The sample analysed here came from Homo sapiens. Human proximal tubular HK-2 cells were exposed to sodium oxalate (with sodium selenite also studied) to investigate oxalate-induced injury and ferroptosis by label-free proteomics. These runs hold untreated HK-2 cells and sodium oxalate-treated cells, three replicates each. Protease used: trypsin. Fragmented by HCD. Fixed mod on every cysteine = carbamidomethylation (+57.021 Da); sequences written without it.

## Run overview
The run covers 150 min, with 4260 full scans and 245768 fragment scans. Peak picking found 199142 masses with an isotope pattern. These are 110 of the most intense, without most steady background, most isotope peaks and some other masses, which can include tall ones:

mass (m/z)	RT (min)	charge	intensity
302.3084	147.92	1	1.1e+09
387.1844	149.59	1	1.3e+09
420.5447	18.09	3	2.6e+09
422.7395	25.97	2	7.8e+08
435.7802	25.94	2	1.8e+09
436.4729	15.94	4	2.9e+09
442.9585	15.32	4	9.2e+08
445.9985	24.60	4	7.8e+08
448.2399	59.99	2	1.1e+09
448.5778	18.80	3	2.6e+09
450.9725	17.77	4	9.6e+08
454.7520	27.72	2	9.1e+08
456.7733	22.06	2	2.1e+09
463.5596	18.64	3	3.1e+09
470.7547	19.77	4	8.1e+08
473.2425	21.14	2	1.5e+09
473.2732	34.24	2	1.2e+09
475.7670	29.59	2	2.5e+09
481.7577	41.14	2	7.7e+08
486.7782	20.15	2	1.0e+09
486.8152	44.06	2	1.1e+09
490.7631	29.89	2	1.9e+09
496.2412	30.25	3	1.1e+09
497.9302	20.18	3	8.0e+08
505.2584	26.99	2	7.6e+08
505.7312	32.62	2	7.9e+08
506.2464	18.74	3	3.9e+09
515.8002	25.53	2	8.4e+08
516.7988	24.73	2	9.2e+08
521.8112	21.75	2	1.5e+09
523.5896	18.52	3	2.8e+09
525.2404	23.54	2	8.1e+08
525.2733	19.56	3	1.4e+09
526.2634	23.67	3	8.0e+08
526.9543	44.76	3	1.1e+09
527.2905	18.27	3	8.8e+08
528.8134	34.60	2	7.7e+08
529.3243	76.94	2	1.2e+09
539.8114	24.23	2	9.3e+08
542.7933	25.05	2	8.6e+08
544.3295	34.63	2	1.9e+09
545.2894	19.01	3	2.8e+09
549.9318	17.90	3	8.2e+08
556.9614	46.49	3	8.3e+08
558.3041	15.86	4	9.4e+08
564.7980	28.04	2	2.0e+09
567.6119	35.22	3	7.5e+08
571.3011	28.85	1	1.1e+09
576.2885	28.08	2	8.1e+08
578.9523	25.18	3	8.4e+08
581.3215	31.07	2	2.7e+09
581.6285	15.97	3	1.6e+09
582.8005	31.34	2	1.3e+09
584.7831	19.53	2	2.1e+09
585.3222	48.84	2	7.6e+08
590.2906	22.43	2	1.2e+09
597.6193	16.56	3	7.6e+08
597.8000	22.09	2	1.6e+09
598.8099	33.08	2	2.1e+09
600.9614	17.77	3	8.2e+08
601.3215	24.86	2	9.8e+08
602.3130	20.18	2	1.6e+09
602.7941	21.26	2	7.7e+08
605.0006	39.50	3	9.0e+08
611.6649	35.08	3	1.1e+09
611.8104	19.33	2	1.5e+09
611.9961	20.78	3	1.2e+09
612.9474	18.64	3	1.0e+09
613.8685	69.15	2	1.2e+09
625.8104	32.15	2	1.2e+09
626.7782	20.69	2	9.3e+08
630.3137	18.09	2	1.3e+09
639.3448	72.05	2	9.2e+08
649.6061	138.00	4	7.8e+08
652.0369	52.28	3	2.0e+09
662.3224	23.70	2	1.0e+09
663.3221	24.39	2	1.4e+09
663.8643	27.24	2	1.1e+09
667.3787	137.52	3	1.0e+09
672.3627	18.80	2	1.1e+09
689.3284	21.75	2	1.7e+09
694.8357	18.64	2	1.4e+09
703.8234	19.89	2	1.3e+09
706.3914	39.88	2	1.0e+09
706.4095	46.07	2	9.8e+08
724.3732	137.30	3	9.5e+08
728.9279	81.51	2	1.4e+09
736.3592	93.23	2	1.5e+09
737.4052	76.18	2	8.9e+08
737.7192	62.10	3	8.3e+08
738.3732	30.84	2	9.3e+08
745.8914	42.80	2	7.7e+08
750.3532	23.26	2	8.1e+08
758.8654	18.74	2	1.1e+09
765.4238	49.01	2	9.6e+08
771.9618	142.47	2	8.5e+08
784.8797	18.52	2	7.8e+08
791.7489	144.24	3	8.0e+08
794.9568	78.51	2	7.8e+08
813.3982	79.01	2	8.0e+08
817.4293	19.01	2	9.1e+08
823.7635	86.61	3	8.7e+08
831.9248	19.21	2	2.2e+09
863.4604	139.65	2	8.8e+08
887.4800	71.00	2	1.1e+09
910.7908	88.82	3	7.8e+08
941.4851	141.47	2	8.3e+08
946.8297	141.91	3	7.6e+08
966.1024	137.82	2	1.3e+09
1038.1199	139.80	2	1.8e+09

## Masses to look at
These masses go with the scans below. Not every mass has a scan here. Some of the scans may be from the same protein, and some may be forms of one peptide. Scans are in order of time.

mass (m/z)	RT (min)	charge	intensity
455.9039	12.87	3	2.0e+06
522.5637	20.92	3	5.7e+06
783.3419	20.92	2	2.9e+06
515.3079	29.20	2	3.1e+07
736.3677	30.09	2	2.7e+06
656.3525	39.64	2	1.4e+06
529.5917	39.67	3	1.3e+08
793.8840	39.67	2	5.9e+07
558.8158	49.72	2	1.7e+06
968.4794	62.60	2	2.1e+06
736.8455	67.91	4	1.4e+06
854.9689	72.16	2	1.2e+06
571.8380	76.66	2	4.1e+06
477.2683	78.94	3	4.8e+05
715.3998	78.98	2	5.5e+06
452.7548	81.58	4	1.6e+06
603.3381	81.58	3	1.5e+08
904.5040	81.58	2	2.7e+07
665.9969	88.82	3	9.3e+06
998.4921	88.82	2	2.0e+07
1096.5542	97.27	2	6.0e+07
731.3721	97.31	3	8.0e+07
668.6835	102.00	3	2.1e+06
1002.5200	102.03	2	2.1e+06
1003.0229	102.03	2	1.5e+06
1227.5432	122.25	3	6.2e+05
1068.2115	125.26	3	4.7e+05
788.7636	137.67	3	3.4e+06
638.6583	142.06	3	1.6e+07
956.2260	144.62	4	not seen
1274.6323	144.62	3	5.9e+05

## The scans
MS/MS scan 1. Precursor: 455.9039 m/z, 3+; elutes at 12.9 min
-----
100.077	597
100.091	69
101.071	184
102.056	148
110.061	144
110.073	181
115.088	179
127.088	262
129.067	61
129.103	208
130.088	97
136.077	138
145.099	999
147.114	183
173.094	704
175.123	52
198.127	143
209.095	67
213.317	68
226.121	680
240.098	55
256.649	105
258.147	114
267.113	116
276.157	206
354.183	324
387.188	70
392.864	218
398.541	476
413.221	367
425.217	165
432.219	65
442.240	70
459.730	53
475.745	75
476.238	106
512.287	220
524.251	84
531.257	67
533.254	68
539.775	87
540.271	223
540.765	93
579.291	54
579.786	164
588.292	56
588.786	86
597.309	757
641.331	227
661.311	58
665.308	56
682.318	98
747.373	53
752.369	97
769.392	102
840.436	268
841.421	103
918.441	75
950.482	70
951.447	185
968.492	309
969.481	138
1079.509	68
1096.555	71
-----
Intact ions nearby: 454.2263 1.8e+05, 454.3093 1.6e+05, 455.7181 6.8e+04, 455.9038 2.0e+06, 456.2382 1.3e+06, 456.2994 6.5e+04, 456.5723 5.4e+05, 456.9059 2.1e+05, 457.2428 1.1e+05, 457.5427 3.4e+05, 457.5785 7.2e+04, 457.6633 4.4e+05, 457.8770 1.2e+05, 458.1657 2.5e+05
Match: ATPQQAQEVHEK (confidence 0.99)
Identified fragments: 101.071 -> Q immonium, 102.056 -> E immonium, 110.073 -> H immonium, 129.103 -> y1-H2O, 130.088 -> y1-NH3, 145.099 -> a2, 147.114 -> y1, 173.094 -> b2, 198.127 -> int. PQ-CO, 226.121 -> int. PQ, 256.649 -> y4^2, 258.147 -> y2-H2O, 267.113 -> int. HE, 276.157 -> y2, 354.183 -> int. PQQ, 398.541 -> y10^3, 413.221 -> y3, 425.217 -> int. PQQA, 475.745 -> y8-H2O^2, 476.238 -> y8-NH3^2, 512.287 -> y4, 539.775 -> y9-H2O^2, 540.271 -> y9-NH3^2, 579.291 -> b6-H2O, 588.292 -> y10-H2O^2, 588.786 -> y10-NH3^2, 597.309 -> b6, 641.331 -> y5, 752.369 -> y6-NH3, 769.392 -> y6, 840.436 -> y7, 950.482 -> y8-H2O, 968.492 -> y8, 1079.509 -> y9-NH3, 1096.555 -> y9

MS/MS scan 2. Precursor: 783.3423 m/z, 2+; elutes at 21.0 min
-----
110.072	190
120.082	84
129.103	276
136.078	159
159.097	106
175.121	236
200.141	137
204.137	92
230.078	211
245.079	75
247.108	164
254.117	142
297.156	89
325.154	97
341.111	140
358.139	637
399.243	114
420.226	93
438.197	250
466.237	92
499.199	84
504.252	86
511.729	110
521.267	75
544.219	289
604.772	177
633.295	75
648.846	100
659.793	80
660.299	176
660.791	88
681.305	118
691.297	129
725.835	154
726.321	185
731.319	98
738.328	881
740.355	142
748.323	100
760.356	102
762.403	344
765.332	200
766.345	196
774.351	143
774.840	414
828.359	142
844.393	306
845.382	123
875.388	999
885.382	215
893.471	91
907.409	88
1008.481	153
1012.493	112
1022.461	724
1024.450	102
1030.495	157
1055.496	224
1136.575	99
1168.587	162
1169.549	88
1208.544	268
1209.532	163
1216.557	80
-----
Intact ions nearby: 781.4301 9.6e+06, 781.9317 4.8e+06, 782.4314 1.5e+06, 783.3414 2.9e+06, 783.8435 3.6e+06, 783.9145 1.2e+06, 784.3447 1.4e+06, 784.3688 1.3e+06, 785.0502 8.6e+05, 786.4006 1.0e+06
Match: DNQWFHGCTSTGR (confidence 0.99)
Identified fragments: 110.072 -> H immonium, 120.082 -> F immonium, 175.121 -> y1, 230.078 -> b2, 341.111 -> b3-NH3, 358.139 -> b3, 420.226 -> y4, 438.197 -> y8^2, 504.252 -> y5-NH3, 511.729 -> y9^2, 521.267 -> y5, 544.219 -> b4, 604.772 -> y10^2, 659.793 -> y11-H2O^2, 660.299 -> y11-NH3^2, 681.305 -> y6, 691.297 -> b5, 725.835 -> y12^2, 738.328 -> y7, 828.359 -> b6, 875.388 -> y8, 885.382 -> b7, 1022.461 -> y9, 1208.544 -> y10

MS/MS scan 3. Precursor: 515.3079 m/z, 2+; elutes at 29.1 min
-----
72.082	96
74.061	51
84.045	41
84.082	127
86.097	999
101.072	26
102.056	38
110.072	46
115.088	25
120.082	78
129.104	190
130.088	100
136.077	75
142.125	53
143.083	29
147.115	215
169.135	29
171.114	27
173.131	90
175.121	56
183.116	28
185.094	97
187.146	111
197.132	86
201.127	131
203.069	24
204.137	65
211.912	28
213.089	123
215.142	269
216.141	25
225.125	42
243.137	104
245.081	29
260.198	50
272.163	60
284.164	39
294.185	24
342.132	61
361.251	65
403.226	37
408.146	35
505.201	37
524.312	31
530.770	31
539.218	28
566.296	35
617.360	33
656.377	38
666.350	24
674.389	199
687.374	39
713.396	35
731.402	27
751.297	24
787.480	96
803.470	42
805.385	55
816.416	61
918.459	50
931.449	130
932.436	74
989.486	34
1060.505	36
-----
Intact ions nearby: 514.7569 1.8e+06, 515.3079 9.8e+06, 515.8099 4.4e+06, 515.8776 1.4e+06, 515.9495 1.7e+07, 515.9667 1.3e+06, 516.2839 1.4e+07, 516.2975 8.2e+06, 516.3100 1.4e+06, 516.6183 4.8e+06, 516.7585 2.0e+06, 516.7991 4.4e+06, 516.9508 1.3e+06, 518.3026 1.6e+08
Match: ELIGTLNAAK (confidence 0.99)
Identified fragments: 74.061 -> T immonium, 84.045 -> E-H2O immonium, 84.082 -> K-NH3 immonium, 86.097 -> L/I immonium, 102.056 -> a1, 115.088 -> int. AA-CO, 129.104 -> y1-H2O, 130.088 -> y1-NH3, 143.083 -> int. AA, 147.115 -> y1, 171.114 -> int. IG, 201.127 -> y2-NH3, 215.142 -> a2, 225.125 -> b2-H2O, 243.137 -> b2, 272.163 -> y3-NH3, 403.226 -> y4, 617.360 -> y6, 656.377 -> y7-H2O, 674.389 -> y7, 787.480 -> y8

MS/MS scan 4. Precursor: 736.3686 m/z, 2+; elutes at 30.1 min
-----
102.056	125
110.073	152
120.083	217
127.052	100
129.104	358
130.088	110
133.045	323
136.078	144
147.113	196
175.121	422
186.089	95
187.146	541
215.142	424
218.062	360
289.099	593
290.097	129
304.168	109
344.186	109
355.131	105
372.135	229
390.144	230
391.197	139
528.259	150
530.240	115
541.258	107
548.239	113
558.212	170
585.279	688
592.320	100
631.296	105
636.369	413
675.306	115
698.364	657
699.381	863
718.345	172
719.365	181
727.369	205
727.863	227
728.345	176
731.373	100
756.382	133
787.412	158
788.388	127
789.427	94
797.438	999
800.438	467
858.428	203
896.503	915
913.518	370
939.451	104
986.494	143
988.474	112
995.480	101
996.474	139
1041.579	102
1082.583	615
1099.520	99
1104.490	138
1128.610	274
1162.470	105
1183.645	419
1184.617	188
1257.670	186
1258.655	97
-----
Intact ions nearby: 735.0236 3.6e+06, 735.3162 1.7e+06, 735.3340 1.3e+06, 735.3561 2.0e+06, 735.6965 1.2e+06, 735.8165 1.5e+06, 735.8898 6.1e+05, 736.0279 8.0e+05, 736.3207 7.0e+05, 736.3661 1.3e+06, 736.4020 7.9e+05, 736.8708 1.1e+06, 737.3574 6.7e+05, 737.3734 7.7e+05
Match: CGATWVVLGHSER (confidence 0.99)
Identified fragments: 102.056 -> E immonium, 110.073 -> H immonium, 133.045 -> a1, 175.121 -> y1, 218.062 -> b2, 289.099 -> b3, 304.168 -> y2, 372.135 -> b4-H2O, 390.144 -> b4, 391.197 -> y3, 528.259 -> y4, 585.279 -> y5, 592.320 -> y10^2, 698.364 -> y6, 797.438 -> y7, 896.503 -> y8, 1082.583 -> y9

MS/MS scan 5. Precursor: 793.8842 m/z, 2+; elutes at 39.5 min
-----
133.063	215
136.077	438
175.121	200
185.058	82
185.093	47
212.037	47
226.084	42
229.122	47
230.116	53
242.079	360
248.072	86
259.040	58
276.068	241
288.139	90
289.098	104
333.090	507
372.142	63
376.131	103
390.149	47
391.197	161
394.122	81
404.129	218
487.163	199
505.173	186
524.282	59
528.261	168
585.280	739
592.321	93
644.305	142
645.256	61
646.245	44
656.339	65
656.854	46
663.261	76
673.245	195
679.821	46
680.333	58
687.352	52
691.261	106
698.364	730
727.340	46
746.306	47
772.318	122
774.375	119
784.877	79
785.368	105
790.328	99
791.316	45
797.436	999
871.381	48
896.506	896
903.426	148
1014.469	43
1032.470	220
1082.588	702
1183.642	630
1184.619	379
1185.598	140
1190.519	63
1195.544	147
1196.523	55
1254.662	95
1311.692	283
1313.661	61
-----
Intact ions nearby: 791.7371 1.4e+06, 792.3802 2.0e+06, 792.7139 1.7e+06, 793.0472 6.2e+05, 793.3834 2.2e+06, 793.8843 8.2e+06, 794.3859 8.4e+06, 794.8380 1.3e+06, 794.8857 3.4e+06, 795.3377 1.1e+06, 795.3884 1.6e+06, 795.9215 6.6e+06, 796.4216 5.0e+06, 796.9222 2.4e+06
Against scan 4, this peptide measures about 115.03 Da heavier. Recurring here: scan 4's y3, y4, y5, y6, y7, y8, y9 and y10^2. Shifted by that mass: scan 4's b2 to 333.090 (b3 here), b3 to 404.129 (b4 here), b4 to 505.173 (b5 here).
Match: DCGATWVVLGHSER (confidence 0.99)
Identified fragments: 175.121 -> y1, 230.116 -> int. GAT, 248.072 -> a2, 276.068 -> b2, 288.139 -> int. TW, 289.098 -> int. CGA, 333.090 -> b3, 376.131 -> a4, 390.149 -> int. CGAT, 391.197 -> y3, 404.129 -> b4, 487.163 -> b5-H2O, 505.173 -> b5, 528.261 -> y4, 585.280 -> y5, 592.321 -> y10^2, 663.261 -> a6, 673.245 -> b6-H2O, 691.261 -> b6, 698.364 -> y6, 772.318 -> b7-H2O, 784.877 -> prec-H2O^2, 785.368 -> prec-NH3^2, 790.328 -> b7, 797.436 -> y7, 871.381 -> b8-H2O, 896.506 -> y8, 1082.588 -> y9, 1183.642 -> y10, 1254.662 -> y11, 1311.692 -> y12

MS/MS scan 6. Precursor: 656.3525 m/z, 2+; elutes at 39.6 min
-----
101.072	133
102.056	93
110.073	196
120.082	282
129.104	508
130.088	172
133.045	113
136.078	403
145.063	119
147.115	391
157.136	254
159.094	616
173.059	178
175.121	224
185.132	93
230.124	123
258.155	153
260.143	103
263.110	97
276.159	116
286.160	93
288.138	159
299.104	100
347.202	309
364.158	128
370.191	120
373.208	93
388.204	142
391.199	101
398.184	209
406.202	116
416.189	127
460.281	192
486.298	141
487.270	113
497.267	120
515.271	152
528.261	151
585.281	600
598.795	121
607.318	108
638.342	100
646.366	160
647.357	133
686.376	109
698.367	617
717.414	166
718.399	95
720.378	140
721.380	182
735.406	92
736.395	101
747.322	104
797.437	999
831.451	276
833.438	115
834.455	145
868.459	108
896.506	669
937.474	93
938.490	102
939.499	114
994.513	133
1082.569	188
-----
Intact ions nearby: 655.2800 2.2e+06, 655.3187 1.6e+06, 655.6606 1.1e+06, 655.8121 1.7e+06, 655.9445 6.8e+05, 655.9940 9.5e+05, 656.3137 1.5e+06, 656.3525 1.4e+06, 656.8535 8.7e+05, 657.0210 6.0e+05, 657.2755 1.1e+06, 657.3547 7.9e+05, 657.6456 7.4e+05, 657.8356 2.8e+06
Compared with scan 4, this peptide measures about 160.03 Da lighter. Recurring here: scan 4's y1, y3, y4, y5, y6, y7 and y8.
Match: GATWVVLGHSER (confidence 0.99)
Identified fragments: 101.072 -> a2, 102.056 -> E immonium, 110.073 -> H immonium, 159.094 -> W immonium, 175.121 -> y1, 391.199 -> y3, 398.184 -> b4-H2O, 487.270 -> a5, 515.271 -> b5, 528.261 -> y4, 585.281 -> y5, 698.367 -> y6, 797.437 -> y7, 896.506 -> y8

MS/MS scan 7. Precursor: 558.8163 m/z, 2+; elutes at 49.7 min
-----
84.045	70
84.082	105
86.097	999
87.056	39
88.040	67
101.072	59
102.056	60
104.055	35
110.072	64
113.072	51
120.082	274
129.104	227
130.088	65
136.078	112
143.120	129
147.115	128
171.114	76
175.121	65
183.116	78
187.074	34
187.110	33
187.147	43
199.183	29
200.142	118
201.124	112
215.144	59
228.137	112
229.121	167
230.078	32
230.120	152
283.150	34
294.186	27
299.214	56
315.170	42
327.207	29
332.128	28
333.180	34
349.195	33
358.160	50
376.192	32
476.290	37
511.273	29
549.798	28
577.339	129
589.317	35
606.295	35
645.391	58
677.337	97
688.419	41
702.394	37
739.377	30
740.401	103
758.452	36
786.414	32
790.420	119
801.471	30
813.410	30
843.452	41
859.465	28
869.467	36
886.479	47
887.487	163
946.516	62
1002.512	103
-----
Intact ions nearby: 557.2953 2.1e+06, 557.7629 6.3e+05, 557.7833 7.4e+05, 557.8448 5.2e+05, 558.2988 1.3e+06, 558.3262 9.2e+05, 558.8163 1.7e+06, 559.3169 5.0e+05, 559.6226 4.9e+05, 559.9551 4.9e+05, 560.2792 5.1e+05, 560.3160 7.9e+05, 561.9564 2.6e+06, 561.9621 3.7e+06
Match: GLGVIACIGEK (confidence 0.99)
Identified fragments: 84.045 -> E-H2O immonium, 84.082 -> K-NH3 immonium, 86.097 -> L/I immonium, 102.056 -> E immonium, 129.104 -> y1-H2O, 130.088 -> y1-NH3, 143.120 -> a2, 147.115 -> y1, 171.114 -> b2, 200.142 -> a3, 228.137 -> b3, 315.170 -> y3-H2O, 327.207 -> b4, 333.180 -> y3, 606.295 -> y5, 677.337 -> y6, 790.420 -> y7, 946.516 -> y9

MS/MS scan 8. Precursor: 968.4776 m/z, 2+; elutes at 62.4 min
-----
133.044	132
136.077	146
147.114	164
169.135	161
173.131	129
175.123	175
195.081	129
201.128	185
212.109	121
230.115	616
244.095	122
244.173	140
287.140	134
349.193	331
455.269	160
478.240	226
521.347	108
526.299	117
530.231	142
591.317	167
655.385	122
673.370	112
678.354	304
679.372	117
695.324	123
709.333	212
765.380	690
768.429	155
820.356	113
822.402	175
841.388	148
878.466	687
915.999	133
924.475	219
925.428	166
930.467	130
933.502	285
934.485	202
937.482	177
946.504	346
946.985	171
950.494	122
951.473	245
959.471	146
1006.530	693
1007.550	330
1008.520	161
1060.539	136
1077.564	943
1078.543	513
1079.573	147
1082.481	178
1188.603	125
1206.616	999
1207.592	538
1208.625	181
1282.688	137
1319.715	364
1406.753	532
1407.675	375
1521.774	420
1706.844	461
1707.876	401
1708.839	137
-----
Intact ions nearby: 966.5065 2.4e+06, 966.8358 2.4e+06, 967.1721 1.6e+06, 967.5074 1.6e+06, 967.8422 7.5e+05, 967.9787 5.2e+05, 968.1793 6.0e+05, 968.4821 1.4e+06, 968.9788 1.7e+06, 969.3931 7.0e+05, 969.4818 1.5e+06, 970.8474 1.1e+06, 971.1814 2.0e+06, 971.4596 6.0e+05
Match: TQGQDSLEAQLSSLESSR (confidence 0.99)
Identified fragments: 175.123 -> y1, 212.109 -> b2-H2O, 230.115 -> b2, 287.140 -> b3, 349.193 -> y3, 478.240 -> y4, 530.231 -> b5, 591.317 -> y5, 678.354 -> y6, 765.380 -> y7, 841.388 -> b8-H2O, 878.466 -> y8, 959.471 -> prec-H2O^2, 1006.530 -> y9, 1060.539 -> y10-NH3, 1077.564 -> y10, 1188.603 -> y11-H2O, 1206.616 -> y11, 1319.715 -> y12, 1406.753 -> y13, 1521.774 -> y14, 1706.844 -> y16

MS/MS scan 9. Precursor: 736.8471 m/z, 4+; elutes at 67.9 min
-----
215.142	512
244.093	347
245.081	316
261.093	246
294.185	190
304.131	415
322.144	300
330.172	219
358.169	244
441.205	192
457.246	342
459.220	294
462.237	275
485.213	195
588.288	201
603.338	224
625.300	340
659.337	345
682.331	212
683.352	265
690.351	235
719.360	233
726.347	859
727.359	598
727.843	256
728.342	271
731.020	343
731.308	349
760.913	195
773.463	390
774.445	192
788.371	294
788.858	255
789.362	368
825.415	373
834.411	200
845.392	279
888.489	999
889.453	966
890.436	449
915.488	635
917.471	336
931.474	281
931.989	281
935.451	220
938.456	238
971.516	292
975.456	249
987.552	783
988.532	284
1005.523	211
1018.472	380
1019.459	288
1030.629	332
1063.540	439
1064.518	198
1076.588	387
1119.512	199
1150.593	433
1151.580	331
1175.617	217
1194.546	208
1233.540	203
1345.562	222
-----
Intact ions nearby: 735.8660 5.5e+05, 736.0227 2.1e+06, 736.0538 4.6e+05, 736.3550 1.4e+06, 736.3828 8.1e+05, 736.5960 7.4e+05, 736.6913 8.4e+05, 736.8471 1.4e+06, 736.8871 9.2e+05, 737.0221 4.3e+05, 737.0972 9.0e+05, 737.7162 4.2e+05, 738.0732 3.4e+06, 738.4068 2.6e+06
Match: KGWTWHSPSCYWLGEDQVTYSEAR at M+1 (confidence 0.90)
Identified fragments: 330.172 -> b5^2, 358.169 -> y3-NH3, 462.237 -> y4, 625.300 -> y5, 659.337 -> b5, 726.347 -> y6, 788.858 -> b12^2, 789.362 -> b12^2 13C, 825.415 -> y7, 845.392 -> b13^2

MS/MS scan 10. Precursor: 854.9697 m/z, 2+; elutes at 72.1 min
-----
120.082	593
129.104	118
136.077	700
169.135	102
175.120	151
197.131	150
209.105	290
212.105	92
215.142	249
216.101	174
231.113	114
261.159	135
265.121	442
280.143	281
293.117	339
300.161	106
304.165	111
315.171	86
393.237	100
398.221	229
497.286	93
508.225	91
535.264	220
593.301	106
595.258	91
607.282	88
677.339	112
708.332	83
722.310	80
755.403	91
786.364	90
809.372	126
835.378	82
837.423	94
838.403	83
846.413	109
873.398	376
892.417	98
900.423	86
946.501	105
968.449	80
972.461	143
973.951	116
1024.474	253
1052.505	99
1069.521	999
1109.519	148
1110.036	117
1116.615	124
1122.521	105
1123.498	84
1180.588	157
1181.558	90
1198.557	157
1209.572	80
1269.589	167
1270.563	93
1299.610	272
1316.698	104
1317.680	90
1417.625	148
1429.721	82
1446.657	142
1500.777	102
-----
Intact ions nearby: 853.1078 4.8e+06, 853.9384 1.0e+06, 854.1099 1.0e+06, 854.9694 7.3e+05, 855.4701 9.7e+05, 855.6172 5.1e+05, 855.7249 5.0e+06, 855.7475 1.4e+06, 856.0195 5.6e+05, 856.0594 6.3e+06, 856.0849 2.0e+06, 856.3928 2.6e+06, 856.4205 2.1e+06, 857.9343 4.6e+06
Match: AHALAEGLGVIACIGEK (confidence 0.60); or something unlisted (confidence 0.40)
Identified fragments: 129.104 -> y1-H2O, 209.105 -> b2, 280.143 -> b3, 315.171 -> y3-H2O, 593.301 -> b6, 677.339 -> y6, 946.501 -> y9, 1116.615 -> y11, 1316.698 -> y13

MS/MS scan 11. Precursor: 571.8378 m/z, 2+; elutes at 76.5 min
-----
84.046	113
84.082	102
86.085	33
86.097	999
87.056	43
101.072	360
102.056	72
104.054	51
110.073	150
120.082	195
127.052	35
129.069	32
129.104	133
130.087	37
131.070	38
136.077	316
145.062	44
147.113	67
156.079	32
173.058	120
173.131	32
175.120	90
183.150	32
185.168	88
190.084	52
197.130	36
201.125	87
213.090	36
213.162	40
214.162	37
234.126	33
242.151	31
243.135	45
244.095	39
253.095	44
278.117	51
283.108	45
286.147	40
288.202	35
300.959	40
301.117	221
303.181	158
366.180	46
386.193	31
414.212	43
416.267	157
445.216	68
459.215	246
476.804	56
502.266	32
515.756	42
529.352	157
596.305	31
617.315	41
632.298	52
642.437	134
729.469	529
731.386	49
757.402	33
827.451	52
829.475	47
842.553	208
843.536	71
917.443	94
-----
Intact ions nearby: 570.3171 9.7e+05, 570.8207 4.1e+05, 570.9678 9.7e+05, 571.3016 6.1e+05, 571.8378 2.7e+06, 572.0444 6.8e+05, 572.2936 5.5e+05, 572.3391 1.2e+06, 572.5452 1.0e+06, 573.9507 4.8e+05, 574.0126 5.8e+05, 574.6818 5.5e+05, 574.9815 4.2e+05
Match: GDQLSLLLGAR (confidence 0.99)
Identified fragments: 84.046 -> Q-NH3 immonium, 86.097 -> L/I immonium, 101.072 -> Q immonium, 129.069 -> int. GA, 145.062 -> a2, 173.058 -> b2, 173.131 -> int. LS-CO, 175.120 -> y1, 201.125 -> int. LS, 242.151 -> int. QL, 244.095 -> int. DQ, 283.108 -> b3-H2O, 301.117 -> b3, 303.181 -> y3, 416.267 -> y4, 476.804 -> y9-H2O^2, 529.352 -> y5, 596.305 -> b6-H2O, 642.437 -> y6, 729.469 -> y7, 842.553 -> y8

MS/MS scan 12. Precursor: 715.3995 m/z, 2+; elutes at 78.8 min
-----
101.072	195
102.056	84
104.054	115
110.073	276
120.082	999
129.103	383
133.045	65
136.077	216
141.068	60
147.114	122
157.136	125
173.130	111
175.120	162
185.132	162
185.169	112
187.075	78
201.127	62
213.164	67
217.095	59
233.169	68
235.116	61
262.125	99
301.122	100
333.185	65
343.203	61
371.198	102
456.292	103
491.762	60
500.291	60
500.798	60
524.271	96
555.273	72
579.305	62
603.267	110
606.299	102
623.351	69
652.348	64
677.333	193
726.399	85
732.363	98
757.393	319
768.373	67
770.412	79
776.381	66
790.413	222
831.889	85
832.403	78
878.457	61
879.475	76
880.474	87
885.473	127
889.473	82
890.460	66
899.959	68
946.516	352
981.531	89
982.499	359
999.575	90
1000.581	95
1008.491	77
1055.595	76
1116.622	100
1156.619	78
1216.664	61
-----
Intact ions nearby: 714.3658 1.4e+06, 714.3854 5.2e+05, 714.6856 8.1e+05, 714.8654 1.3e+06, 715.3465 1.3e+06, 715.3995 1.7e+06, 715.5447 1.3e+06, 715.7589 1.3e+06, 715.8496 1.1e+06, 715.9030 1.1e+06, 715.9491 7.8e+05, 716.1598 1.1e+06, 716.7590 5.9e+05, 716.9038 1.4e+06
Compared with scan 7, this peptide measures about 313.17 Da heavier. The peaks in common include that scan's y1, y3, y5, y6, y7 and y9.
Match: LAEGLGVIACIGEK (confidence 0.99)
Identified fragments: 102.056 -> E immonium, 129.103 -> y1-H2O, 133.045 -> C(cam) immonium, 147.114 -> y1, 157.136 -> a2, 185.132 -> b2, 333.185 -> y3, 343.203 -> a4, 371.198 -> b4, 606.299 -> y5, 677.333 -> y6, 790.413 -> y7, 946.516 -> y9, 1116.622 -> y11

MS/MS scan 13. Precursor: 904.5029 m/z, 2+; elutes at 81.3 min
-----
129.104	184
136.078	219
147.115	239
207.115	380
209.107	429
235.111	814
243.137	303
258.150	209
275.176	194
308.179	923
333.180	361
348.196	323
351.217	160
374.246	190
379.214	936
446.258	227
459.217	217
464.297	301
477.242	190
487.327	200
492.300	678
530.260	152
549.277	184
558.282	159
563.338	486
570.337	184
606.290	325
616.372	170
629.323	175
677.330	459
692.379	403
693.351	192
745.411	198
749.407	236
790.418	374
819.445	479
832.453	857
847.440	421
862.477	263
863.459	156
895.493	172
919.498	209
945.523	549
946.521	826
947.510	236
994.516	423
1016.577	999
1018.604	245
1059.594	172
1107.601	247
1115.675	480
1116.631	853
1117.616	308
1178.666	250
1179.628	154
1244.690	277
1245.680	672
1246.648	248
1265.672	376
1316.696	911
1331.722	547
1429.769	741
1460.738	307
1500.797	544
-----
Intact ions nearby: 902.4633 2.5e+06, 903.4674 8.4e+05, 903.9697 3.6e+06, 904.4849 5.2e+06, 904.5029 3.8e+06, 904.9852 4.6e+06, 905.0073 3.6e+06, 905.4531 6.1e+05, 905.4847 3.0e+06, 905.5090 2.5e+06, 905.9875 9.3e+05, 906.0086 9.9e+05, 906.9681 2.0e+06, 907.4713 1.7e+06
Against scan 12, the neutral mass is about 378.21 Da heavier. Recurring here: scan 12's y1, y3, y5, y6, y7, y9 and y11. Moved by the same mass: scan 12's b2 to 563.338 (b6 here), b4 to 749.407 (b8 here).
Match: VAHALAEGLGVIACIGEK (confidence 0.99)
Identified fragments: 129.104 -> y1-H2O, 147.115 -> y1, 258.150 -> y2-H2O, 308.179 -> b3, 333.180 -> y3, 351.217 -> a4, 379.214 -> b4, 446.258 -> y4, 492.300 -> b5, 563.338 -> b6, 606.290 -> y5, 677.330 -> y6, 692.379 -> b7, 749.407 -> b8, 790.418 -> y7, 819.445 -> y16^2, 862.477 -> b9, 895.493 -> prec-H2O^2, 919.498 -> b10, 946.521 -> y9, 1059.594 -> y10, 1116.631 -> y11, 1245.680 -> y12, 1316.696 -> y13, 1429.769 -> y14, 1500.797 -> y15
Another precursor seems to contribute: AYLESEVAISEELVQK [z=2] - 235.111 -> b2, 275.176 -> y2, 348.196 -> b3, 487.327 -> y4, 616.372 -> y5, 745.411 -> y6, 1244.690 -> y11, 1331.722 -> y12

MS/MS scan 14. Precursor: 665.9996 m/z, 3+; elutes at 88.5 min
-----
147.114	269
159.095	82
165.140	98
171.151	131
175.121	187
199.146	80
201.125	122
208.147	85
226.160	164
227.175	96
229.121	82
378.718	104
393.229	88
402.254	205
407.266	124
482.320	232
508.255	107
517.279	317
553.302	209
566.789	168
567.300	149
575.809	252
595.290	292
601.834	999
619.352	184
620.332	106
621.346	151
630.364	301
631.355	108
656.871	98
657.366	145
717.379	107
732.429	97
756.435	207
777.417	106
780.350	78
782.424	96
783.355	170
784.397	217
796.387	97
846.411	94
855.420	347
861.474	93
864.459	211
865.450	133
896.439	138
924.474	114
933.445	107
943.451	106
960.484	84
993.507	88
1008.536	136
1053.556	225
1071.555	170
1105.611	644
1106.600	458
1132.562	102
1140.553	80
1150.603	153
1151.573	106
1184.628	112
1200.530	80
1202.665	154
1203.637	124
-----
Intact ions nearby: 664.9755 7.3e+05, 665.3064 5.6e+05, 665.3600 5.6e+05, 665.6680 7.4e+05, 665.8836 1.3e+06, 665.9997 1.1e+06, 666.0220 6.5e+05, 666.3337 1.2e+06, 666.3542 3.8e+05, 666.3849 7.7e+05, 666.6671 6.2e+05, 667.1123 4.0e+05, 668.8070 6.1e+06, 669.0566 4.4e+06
Match: ADTEVVCAPPTAYIDFAR (confidence 0.90)
Identified fragments: 175.121 -> y1, 393.229 -> y3, 508.255 -> y4, 566.789 -> y10-H2O^2, 567.300 -> y10-NH3^2, 575.809 -> y10^2, 621.346 -> y5, 784.397 -> y6, 846.411 -> y15-NH3^2, 855.420 -> y7, 896.439 -> y16-H2O^2, 1053.556 -> y9, 1132.562 -> y10-H2O, 1150.603 -> y10, 1203.637 -> y11-H2O

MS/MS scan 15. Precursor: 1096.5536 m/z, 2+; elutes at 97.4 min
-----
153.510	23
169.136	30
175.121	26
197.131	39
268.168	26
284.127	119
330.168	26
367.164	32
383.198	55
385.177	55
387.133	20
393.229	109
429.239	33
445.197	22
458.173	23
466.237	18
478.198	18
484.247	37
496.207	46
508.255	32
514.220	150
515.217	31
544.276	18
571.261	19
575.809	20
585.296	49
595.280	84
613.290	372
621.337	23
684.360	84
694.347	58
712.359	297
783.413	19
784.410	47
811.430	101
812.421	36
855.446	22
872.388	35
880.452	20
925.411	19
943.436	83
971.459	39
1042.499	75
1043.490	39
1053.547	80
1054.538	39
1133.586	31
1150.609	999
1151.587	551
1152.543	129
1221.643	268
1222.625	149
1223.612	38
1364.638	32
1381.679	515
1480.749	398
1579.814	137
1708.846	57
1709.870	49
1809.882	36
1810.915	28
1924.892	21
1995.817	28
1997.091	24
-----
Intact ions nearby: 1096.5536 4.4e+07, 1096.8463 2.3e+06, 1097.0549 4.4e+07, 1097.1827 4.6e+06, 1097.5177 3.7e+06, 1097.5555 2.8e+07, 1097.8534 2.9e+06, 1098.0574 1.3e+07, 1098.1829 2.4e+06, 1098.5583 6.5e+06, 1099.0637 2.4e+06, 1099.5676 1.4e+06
Against scan 14, this peptide measures about 196.12 Da heavier. Shared peaks include scan 14's y1, y3, y4, y5, y6, y9, y10 and y10^2.
Match: VPADTEVVCAPPTAYIDFAR (confidence 0.99)
Identified fragments: 169.136 -> a2, 175.121 -> y1, 197.131 -> b2, 268.168 -> b3, 284.127 -> int. PAD, 330.168 -> int. TEV, 383.198 -> b4, 385.177 -> int. PADT, 393.229 -> y3, 429.239 -> int. TEVV, 445.197 -> int. DTEV, 466.237 -> b5-H2O, 484.247 -> b5, 508.255 -> y4, 514.220 -> int. PADTE, 575.809 -> y10^2, 585.296 -> a6, 595.280 -> b6-H2O, 613.290 -> b6, 621.337 -> y5, 684.360 -> a7, 694.347 -> b7-H2O, 712.359 -> b7, 784.410 -> y6, 811.430 -> b8, 855.446 -> y7, 971.459 -> b9, 1042.499 -> b10, 1053.547 -> y9, 1133.586 -> y10-NH3, 1150.609 -> y10, 1221.643 -> y11, 1364.638 -> y12-NH3, 1381.679 -> y12, 1480.749 -> y13, 1579.814 -> y14, 1708.846 -> y15, 1809.882 -> y16

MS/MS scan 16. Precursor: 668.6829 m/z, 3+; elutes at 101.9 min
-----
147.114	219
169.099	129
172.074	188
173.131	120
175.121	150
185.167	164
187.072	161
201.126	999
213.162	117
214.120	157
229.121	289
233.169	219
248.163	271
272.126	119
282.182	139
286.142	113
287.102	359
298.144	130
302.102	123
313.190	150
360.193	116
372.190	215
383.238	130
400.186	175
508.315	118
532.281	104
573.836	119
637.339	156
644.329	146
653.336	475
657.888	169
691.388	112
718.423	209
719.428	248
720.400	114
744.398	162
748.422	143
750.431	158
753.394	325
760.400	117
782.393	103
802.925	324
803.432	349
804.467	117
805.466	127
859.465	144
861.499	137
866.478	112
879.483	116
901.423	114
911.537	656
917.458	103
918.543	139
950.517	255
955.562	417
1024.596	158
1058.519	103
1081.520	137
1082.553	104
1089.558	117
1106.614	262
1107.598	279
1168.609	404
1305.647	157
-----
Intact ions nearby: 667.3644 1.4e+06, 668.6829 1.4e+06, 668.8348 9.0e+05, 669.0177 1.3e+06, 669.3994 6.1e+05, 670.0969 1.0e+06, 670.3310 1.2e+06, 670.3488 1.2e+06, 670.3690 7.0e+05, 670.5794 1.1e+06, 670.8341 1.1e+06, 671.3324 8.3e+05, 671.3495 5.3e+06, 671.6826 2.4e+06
Match: GGGDLVSIHSMAELEFITK (confidence 0.99)
Identified fragments: 147.114 -> y1, 172.074 -> b3, 248.163 -> y2, 286.142 -> int. GDL, 287.102 -> b4, 372.190 -> a5, 400.186 -> b5, 508.315 -> y4, 532.281 -> y9-H2O^2, 644.329 -> y11-H2O^2, 653.336 -> y11^2, 744.398 -> y13-H2O^2, 750.431 -> y6, 753.394 -> y13^2, 802.925 -> y14^2, 803.432 -> y14^2 13C, 859.465 -> y15^2, 879.483 -> y7, 950.517 -> y8, 1168.609 -> y10, 1305.647 -> y11

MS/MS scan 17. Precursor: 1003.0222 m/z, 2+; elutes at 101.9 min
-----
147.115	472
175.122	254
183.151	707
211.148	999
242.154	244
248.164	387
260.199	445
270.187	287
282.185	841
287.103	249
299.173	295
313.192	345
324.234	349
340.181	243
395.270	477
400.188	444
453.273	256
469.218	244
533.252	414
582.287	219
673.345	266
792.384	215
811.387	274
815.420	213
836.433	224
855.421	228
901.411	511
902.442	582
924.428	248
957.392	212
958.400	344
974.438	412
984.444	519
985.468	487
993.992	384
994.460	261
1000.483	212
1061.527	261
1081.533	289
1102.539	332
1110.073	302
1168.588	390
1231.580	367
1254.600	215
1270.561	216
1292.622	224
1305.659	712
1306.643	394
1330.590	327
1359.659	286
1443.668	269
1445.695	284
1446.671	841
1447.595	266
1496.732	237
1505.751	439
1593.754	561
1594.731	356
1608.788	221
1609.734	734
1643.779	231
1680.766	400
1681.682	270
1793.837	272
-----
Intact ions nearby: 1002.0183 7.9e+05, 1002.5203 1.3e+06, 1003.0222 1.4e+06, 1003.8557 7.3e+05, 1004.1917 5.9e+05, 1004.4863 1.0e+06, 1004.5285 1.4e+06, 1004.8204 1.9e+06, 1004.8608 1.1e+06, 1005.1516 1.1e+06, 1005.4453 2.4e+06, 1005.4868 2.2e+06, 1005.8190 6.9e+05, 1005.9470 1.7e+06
Match: GGGDLVSIHSMAELEFITK at M+1 (confidence 0.99)
Identified fragments: 147.115 -> y1, 248.164 -> y2, 287.103 -> b4, 400.188 -> b5, 836.433 -> b9, 993.992 -> prec-NH3^2, 1168.588 -> y10, 1254.600 -> b13, 1305.659 -> y11, 1496.732 -> b15, 1505.751 -> y13, 1643.779 -> b16

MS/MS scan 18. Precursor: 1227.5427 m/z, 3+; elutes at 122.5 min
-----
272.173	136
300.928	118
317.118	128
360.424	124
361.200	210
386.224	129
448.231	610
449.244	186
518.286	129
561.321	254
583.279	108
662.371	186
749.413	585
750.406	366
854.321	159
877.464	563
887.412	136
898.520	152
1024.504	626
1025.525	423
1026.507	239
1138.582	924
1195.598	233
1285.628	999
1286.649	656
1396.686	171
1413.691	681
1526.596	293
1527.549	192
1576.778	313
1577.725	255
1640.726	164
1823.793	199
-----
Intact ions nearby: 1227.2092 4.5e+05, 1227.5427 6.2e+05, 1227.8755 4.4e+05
Match: SNDCETFWDKDQLTDSCYQFNFQSTLSWR at M+2 (confidence 0.90)
Identified fragments: 361.200 -> y2, 448.231 -> y3, 561.321 -> y4, 662.371 -> y5, 749.413 -> y6, 877.464 -> y7, 1024.504 -> y8, 1138.582 -> y9, 1285.628 -> y10, 1396.686 -> y11-NH3, 1413.691 -> y11, 1526.596 -> b12, 1576.778 -> y12, 1823.793 -> y14

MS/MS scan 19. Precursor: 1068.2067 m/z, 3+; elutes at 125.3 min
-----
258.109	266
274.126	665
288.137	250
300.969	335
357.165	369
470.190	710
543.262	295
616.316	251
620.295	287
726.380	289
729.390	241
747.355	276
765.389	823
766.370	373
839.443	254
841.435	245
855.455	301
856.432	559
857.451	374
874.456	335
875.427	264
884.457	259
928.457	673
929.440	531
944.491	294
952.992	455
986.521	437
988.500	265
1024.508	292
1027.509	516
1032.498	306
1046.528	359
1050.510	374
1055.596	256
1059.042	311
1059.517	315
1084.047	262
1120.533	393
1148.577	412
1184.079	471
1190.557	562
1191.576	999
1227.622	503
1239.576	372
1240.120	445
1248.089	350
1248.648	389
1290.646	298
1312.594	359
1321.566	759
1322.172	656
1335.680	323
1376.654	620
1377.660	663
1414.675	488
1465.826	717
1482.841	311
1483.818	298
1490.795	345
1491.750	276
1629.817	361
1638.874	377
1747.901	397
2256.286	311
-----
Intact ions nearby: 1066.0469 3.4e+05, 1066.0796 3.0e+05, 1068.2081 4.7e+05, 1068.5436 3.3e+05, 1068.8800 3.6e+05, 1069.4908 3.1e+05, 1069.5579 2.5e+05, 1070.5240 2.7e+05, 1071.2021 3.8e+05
Match: ICTWFQAELTSVHSQAELDFLSHNLQK (confidence 0.90)
Identified fragments: 274.126 -> b2, 357.165 -> b3-H2O, 726.380 -> y6, 875.427 -> y15-NH3^2, 986.521 -> y8, 1027.509 -> y18^2, 1084.047 -> y19^2, 1148.577 -> y20^2, 1184.079 -> y21^2, 1414.675 -> y24^2, 1629.817 -> y14

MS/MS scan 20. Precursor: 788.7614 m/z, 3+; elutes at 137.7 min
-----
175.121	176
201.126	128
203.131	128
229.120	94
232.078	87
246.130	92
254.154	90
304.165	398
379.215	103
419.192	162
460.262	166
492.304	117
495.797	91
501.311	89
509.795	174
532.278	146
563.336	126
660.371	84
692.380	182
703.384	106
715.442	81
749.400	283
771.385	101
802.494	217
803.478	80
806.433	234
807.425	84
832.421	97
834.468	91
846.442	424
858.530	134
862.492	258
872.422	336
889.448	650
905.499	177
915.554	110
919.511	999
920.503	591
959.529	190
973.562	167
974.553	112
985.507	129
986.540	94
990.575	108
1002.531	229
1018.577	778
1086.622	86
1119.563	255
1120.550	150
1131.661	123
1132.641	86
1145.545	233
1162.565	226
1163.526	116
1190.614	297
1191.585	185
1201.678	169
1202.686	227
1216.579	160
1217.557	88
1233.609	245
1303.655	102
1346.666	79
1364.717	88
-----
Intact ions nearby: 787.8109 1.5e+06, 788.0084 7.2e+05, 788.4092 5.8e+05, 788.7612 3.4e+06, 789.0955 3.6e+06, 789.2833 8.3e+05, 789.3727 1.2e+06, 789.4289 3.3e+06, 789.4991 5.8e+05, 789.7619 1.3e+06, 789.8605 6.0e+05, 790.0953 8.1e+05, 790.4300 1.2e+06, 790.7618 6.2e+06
Compared with scan 13, this peptide measures about 556.27 Da heavier. The peaks in common include that scan's b4, b5, b6, b7, b8, b9 and b10. Shifted by that mass: that scan's y1 to 703.384 (y5 here), y3 to 889.448 (y7 here), y4 to 1002.531 (y8 here), y5 to 1162.565 (y9 here), y6 to 1233.609 (y10 here).
Match: VAHALAEGLGVIACIGEK(carb)LDER (confidence 0.90)
Identified fragments: 175.121 -> y1, 201.126 -> int. LD-CO, 229.120 -> int. LD, 232.078 -> int. AC, 304.165 -> y2, 379.215 -> b4, 419.192 -> y3, 460.262 -> b10^2, 492.304 -> b5, 509.795 -> b11^2, 532.278 -> y4, 563.336 -> b6, 692.380 -> b7, 703.384 -> y5, 749.400 -> b8, 832.421 -> y6, 862.492 -> b9, 872.422 -> y7-NH3, 889.448 -> y7, 919.511 -> b10, 985.507 -> y8-NH3, 1002.531 -> y8, 1018.577 -> b11, 1131.661 -> b12, 1145.545 -> y9-NH3, 1162.565 -> y9, 1202.686 -> b13, 1216.579 -> y10-NH3, 1233.609 -> y10, 1346.666 -> y11

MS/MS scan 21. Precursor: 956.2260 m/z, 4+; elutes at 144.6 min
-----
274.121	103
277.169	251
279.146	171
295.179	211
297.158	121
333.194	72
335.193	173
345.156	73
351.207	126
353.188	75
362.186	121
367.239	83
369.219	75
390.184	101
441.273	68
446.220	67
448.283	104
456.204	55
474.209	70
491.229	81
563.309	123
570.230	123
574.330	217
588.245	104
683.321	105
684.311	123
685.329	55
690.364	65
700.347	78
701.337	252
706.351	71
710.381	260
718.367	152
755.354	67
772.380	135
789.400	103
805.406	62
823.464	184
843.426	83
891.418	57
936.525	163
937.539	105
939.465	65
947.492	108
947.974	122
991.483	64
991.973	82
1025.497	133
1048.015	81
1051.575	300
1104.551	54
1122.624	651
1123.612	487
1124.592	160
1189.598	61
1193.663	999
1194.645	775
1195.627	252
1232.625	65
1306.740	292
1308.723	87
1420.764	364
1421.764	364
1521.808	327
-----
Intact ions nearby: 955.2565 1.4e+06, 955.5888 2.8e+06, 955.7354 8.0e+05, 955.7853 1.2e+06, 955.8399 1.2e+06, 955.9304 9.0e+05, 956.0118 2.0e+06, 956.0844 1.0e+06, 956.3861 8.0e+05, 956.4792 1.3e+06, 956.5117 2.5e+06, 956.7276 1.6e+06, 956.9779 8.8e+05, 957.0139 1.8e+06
Match: SWVQAQGACQELGAQLLSLASYEEEHFVANMLNK (confidence 0.60); or something unlisted (confidence 0.40)
Identified fragments: 274.121 -> b2, 683.321 -> b6-NH3, 690.364 -> y6, 700.347 -> b6, 891.418 -> y15^2, 947.974 -> y16^2, 991.483 -> y17^2, 1048.015 -> y18^2, 1104.551 -> y19^2, 1232.625 -> y22^2

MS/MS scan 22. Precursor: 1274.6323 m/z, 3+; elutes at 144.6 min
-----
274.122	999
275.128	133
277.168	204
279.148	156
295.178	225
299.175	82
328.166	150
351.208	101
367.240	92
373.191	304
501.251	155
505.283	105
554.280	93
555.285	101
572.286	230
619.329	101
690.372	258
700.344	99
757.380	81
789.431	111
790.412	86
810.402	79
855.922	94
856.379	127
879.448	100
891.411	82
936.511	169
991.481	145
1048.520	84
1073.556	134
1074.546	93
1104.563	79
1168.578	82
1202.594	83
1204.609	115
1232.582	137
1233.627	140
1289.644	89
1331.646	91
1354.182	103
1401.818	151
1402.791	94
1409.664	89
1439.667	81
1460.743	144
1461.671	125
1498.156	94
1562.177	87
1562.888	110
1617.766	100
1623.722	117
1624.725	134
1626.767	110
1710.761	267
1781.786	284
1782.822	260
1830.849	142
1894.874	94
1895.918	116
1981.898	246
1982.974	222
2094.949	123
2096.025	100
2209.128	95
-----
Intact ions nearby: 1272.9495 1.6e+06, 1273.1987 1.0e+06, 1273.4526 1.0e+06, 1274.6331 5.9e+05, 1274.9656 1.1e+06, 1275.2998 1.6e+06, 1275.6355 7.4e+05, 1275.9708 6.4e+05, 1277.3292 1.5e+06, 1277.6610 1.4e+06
Match: SWVQAQGACQELGAQLLSLASYEEEHFVANMLNK (confidence 0.99)
Identified fragments: 274.122 -> b2, 299.175 -> int. VQA, 373.191 -> b3, 501.251 -> b4, 505.283 -> y4, 554.280 -> b5-H2O, 572.286 -> b5, 619.329 -> y5, 690.372 -> y6, 700.344 -> b6, 789.431 -> y7, 810.402 -> b8-H2O, 891.411 -> y15^2, 936.511 -> y8, 991.481 -> y17^2, 1073.556 -> y9, 1104.563 -> y19^2, 1168.578 -> y20^2, 1202.594 -> y10, 1331.646 -> y11, 1623.722 -> y13, 1624.725 -> y13 13C, 1710.761 -> y14, 1781.786 -> y15, 1894.874 -> y16, 1981.898 -> y17

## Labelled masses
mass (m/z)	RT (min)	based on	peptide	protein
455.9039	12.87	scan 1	ATPQQAQEVHEK	TPI1
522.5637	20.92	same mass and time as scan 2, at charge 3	DNQWFHGCTSTGR	MRC2
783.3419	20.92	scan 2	DNQWFHGCTSTGR	MRC2
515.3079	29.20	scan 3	ELIGTLNAAK	TPI1
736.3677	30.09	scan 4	CGATWVVLGHSER	TPI1
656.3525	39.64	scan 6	GATWVVLGHSER	TPI1
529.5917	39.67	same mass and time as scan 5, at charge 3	DCGATWVVLGHSER	TPI1
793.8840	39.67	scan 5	DCGATWVVLGHSER	TPI1
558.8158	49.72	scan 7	GLGVIACIGEK	TPI1
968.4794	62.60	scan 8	TQGQDSLEAQLSSLESSR	KMT2A
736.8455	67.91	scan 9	KGWTWHSPSCYWLGEDQVTYSEAR at M+1	MRC2
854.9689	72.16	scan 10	AHALAEGLGVIACIGEK (uncertain)	TPI1, if the peptide is right
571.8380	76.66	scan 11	GDQLSLLLGAR	MRC2
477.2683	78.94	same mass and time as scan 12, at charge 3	LAEGLGVIACIGEK	TPI1
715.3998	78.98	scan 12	LAEGLGVIACIGEK	TPI1
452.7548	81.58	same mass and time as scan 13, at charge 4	VAHALAEGLGVIACIGEK	TPI1
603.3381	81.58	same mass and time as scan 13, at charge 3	VAHALAEGLGVIACIGEK	TPI1
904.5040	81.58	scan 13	VAHALAEGLGVIACIGEK	TPI1
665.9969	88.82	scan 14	ADTEVVCAPPTAYIDFAR	TPI1
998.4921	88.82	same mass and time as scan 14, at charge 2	ADTEVVCAPPTAYIDFAR	TPI1
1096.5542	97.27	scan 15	VPADTEVVCAPPTAYIDFAR	TPI1
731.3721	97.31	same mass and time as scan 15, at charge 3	VPADTEVVCAPPTAYIDFAR	TPI1
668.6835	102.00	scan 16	GGGDLVSIHSMAELEFITK	MRC2
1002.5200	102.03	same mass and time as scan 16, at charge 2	GGGDLVSIHSMAELEFITK	MRC2
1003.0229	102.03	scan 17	GGGDLVSIHSMAELEFITK at M+1	MRC2
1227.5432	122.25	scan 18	SNDCETFWDKDQLTDSCYQFNFQSTLSWR at M+2	MRC2
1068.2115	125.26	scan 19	ICTWFQAELTSVHSQAELDFLSHNLQK	MRC2
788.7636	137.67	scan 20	VAHALAEGLGVIACIGEK(carb)LDER	TPI1
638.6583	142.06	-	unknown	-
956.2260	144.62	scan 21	SWVQAQGACQELGAQLLSLASYEEEHFVANMLNK (uncertain)	MRC2, if the peptide is right
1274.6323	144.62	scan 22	SWVQAQGACQELGAQLLSLASYEEEHFVANMLNK	MRC2

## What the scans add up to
- Scans 1, 3, 4, 5, 6, 7, 12, 13, 14, 15 and 20: 11 peptides of Triosephosphate isomerase (TPI1, P60174). These scans cover residues 24-53, 86-99, 114-135 and 177-188 of its 249 residues. Scan 10 may belong here too.
- Scans 2, 9, 11, 16, 17, 18, 19 and 22: 7 peptides of C-type mannose receptor 2 (MRC2, Q9UBG0). These scans cover residues 127-137, 194-206, 232-260, 413-431, 523-546, 696-729 and 852-878 of its 1479 residues. Scan 21 may belong here too.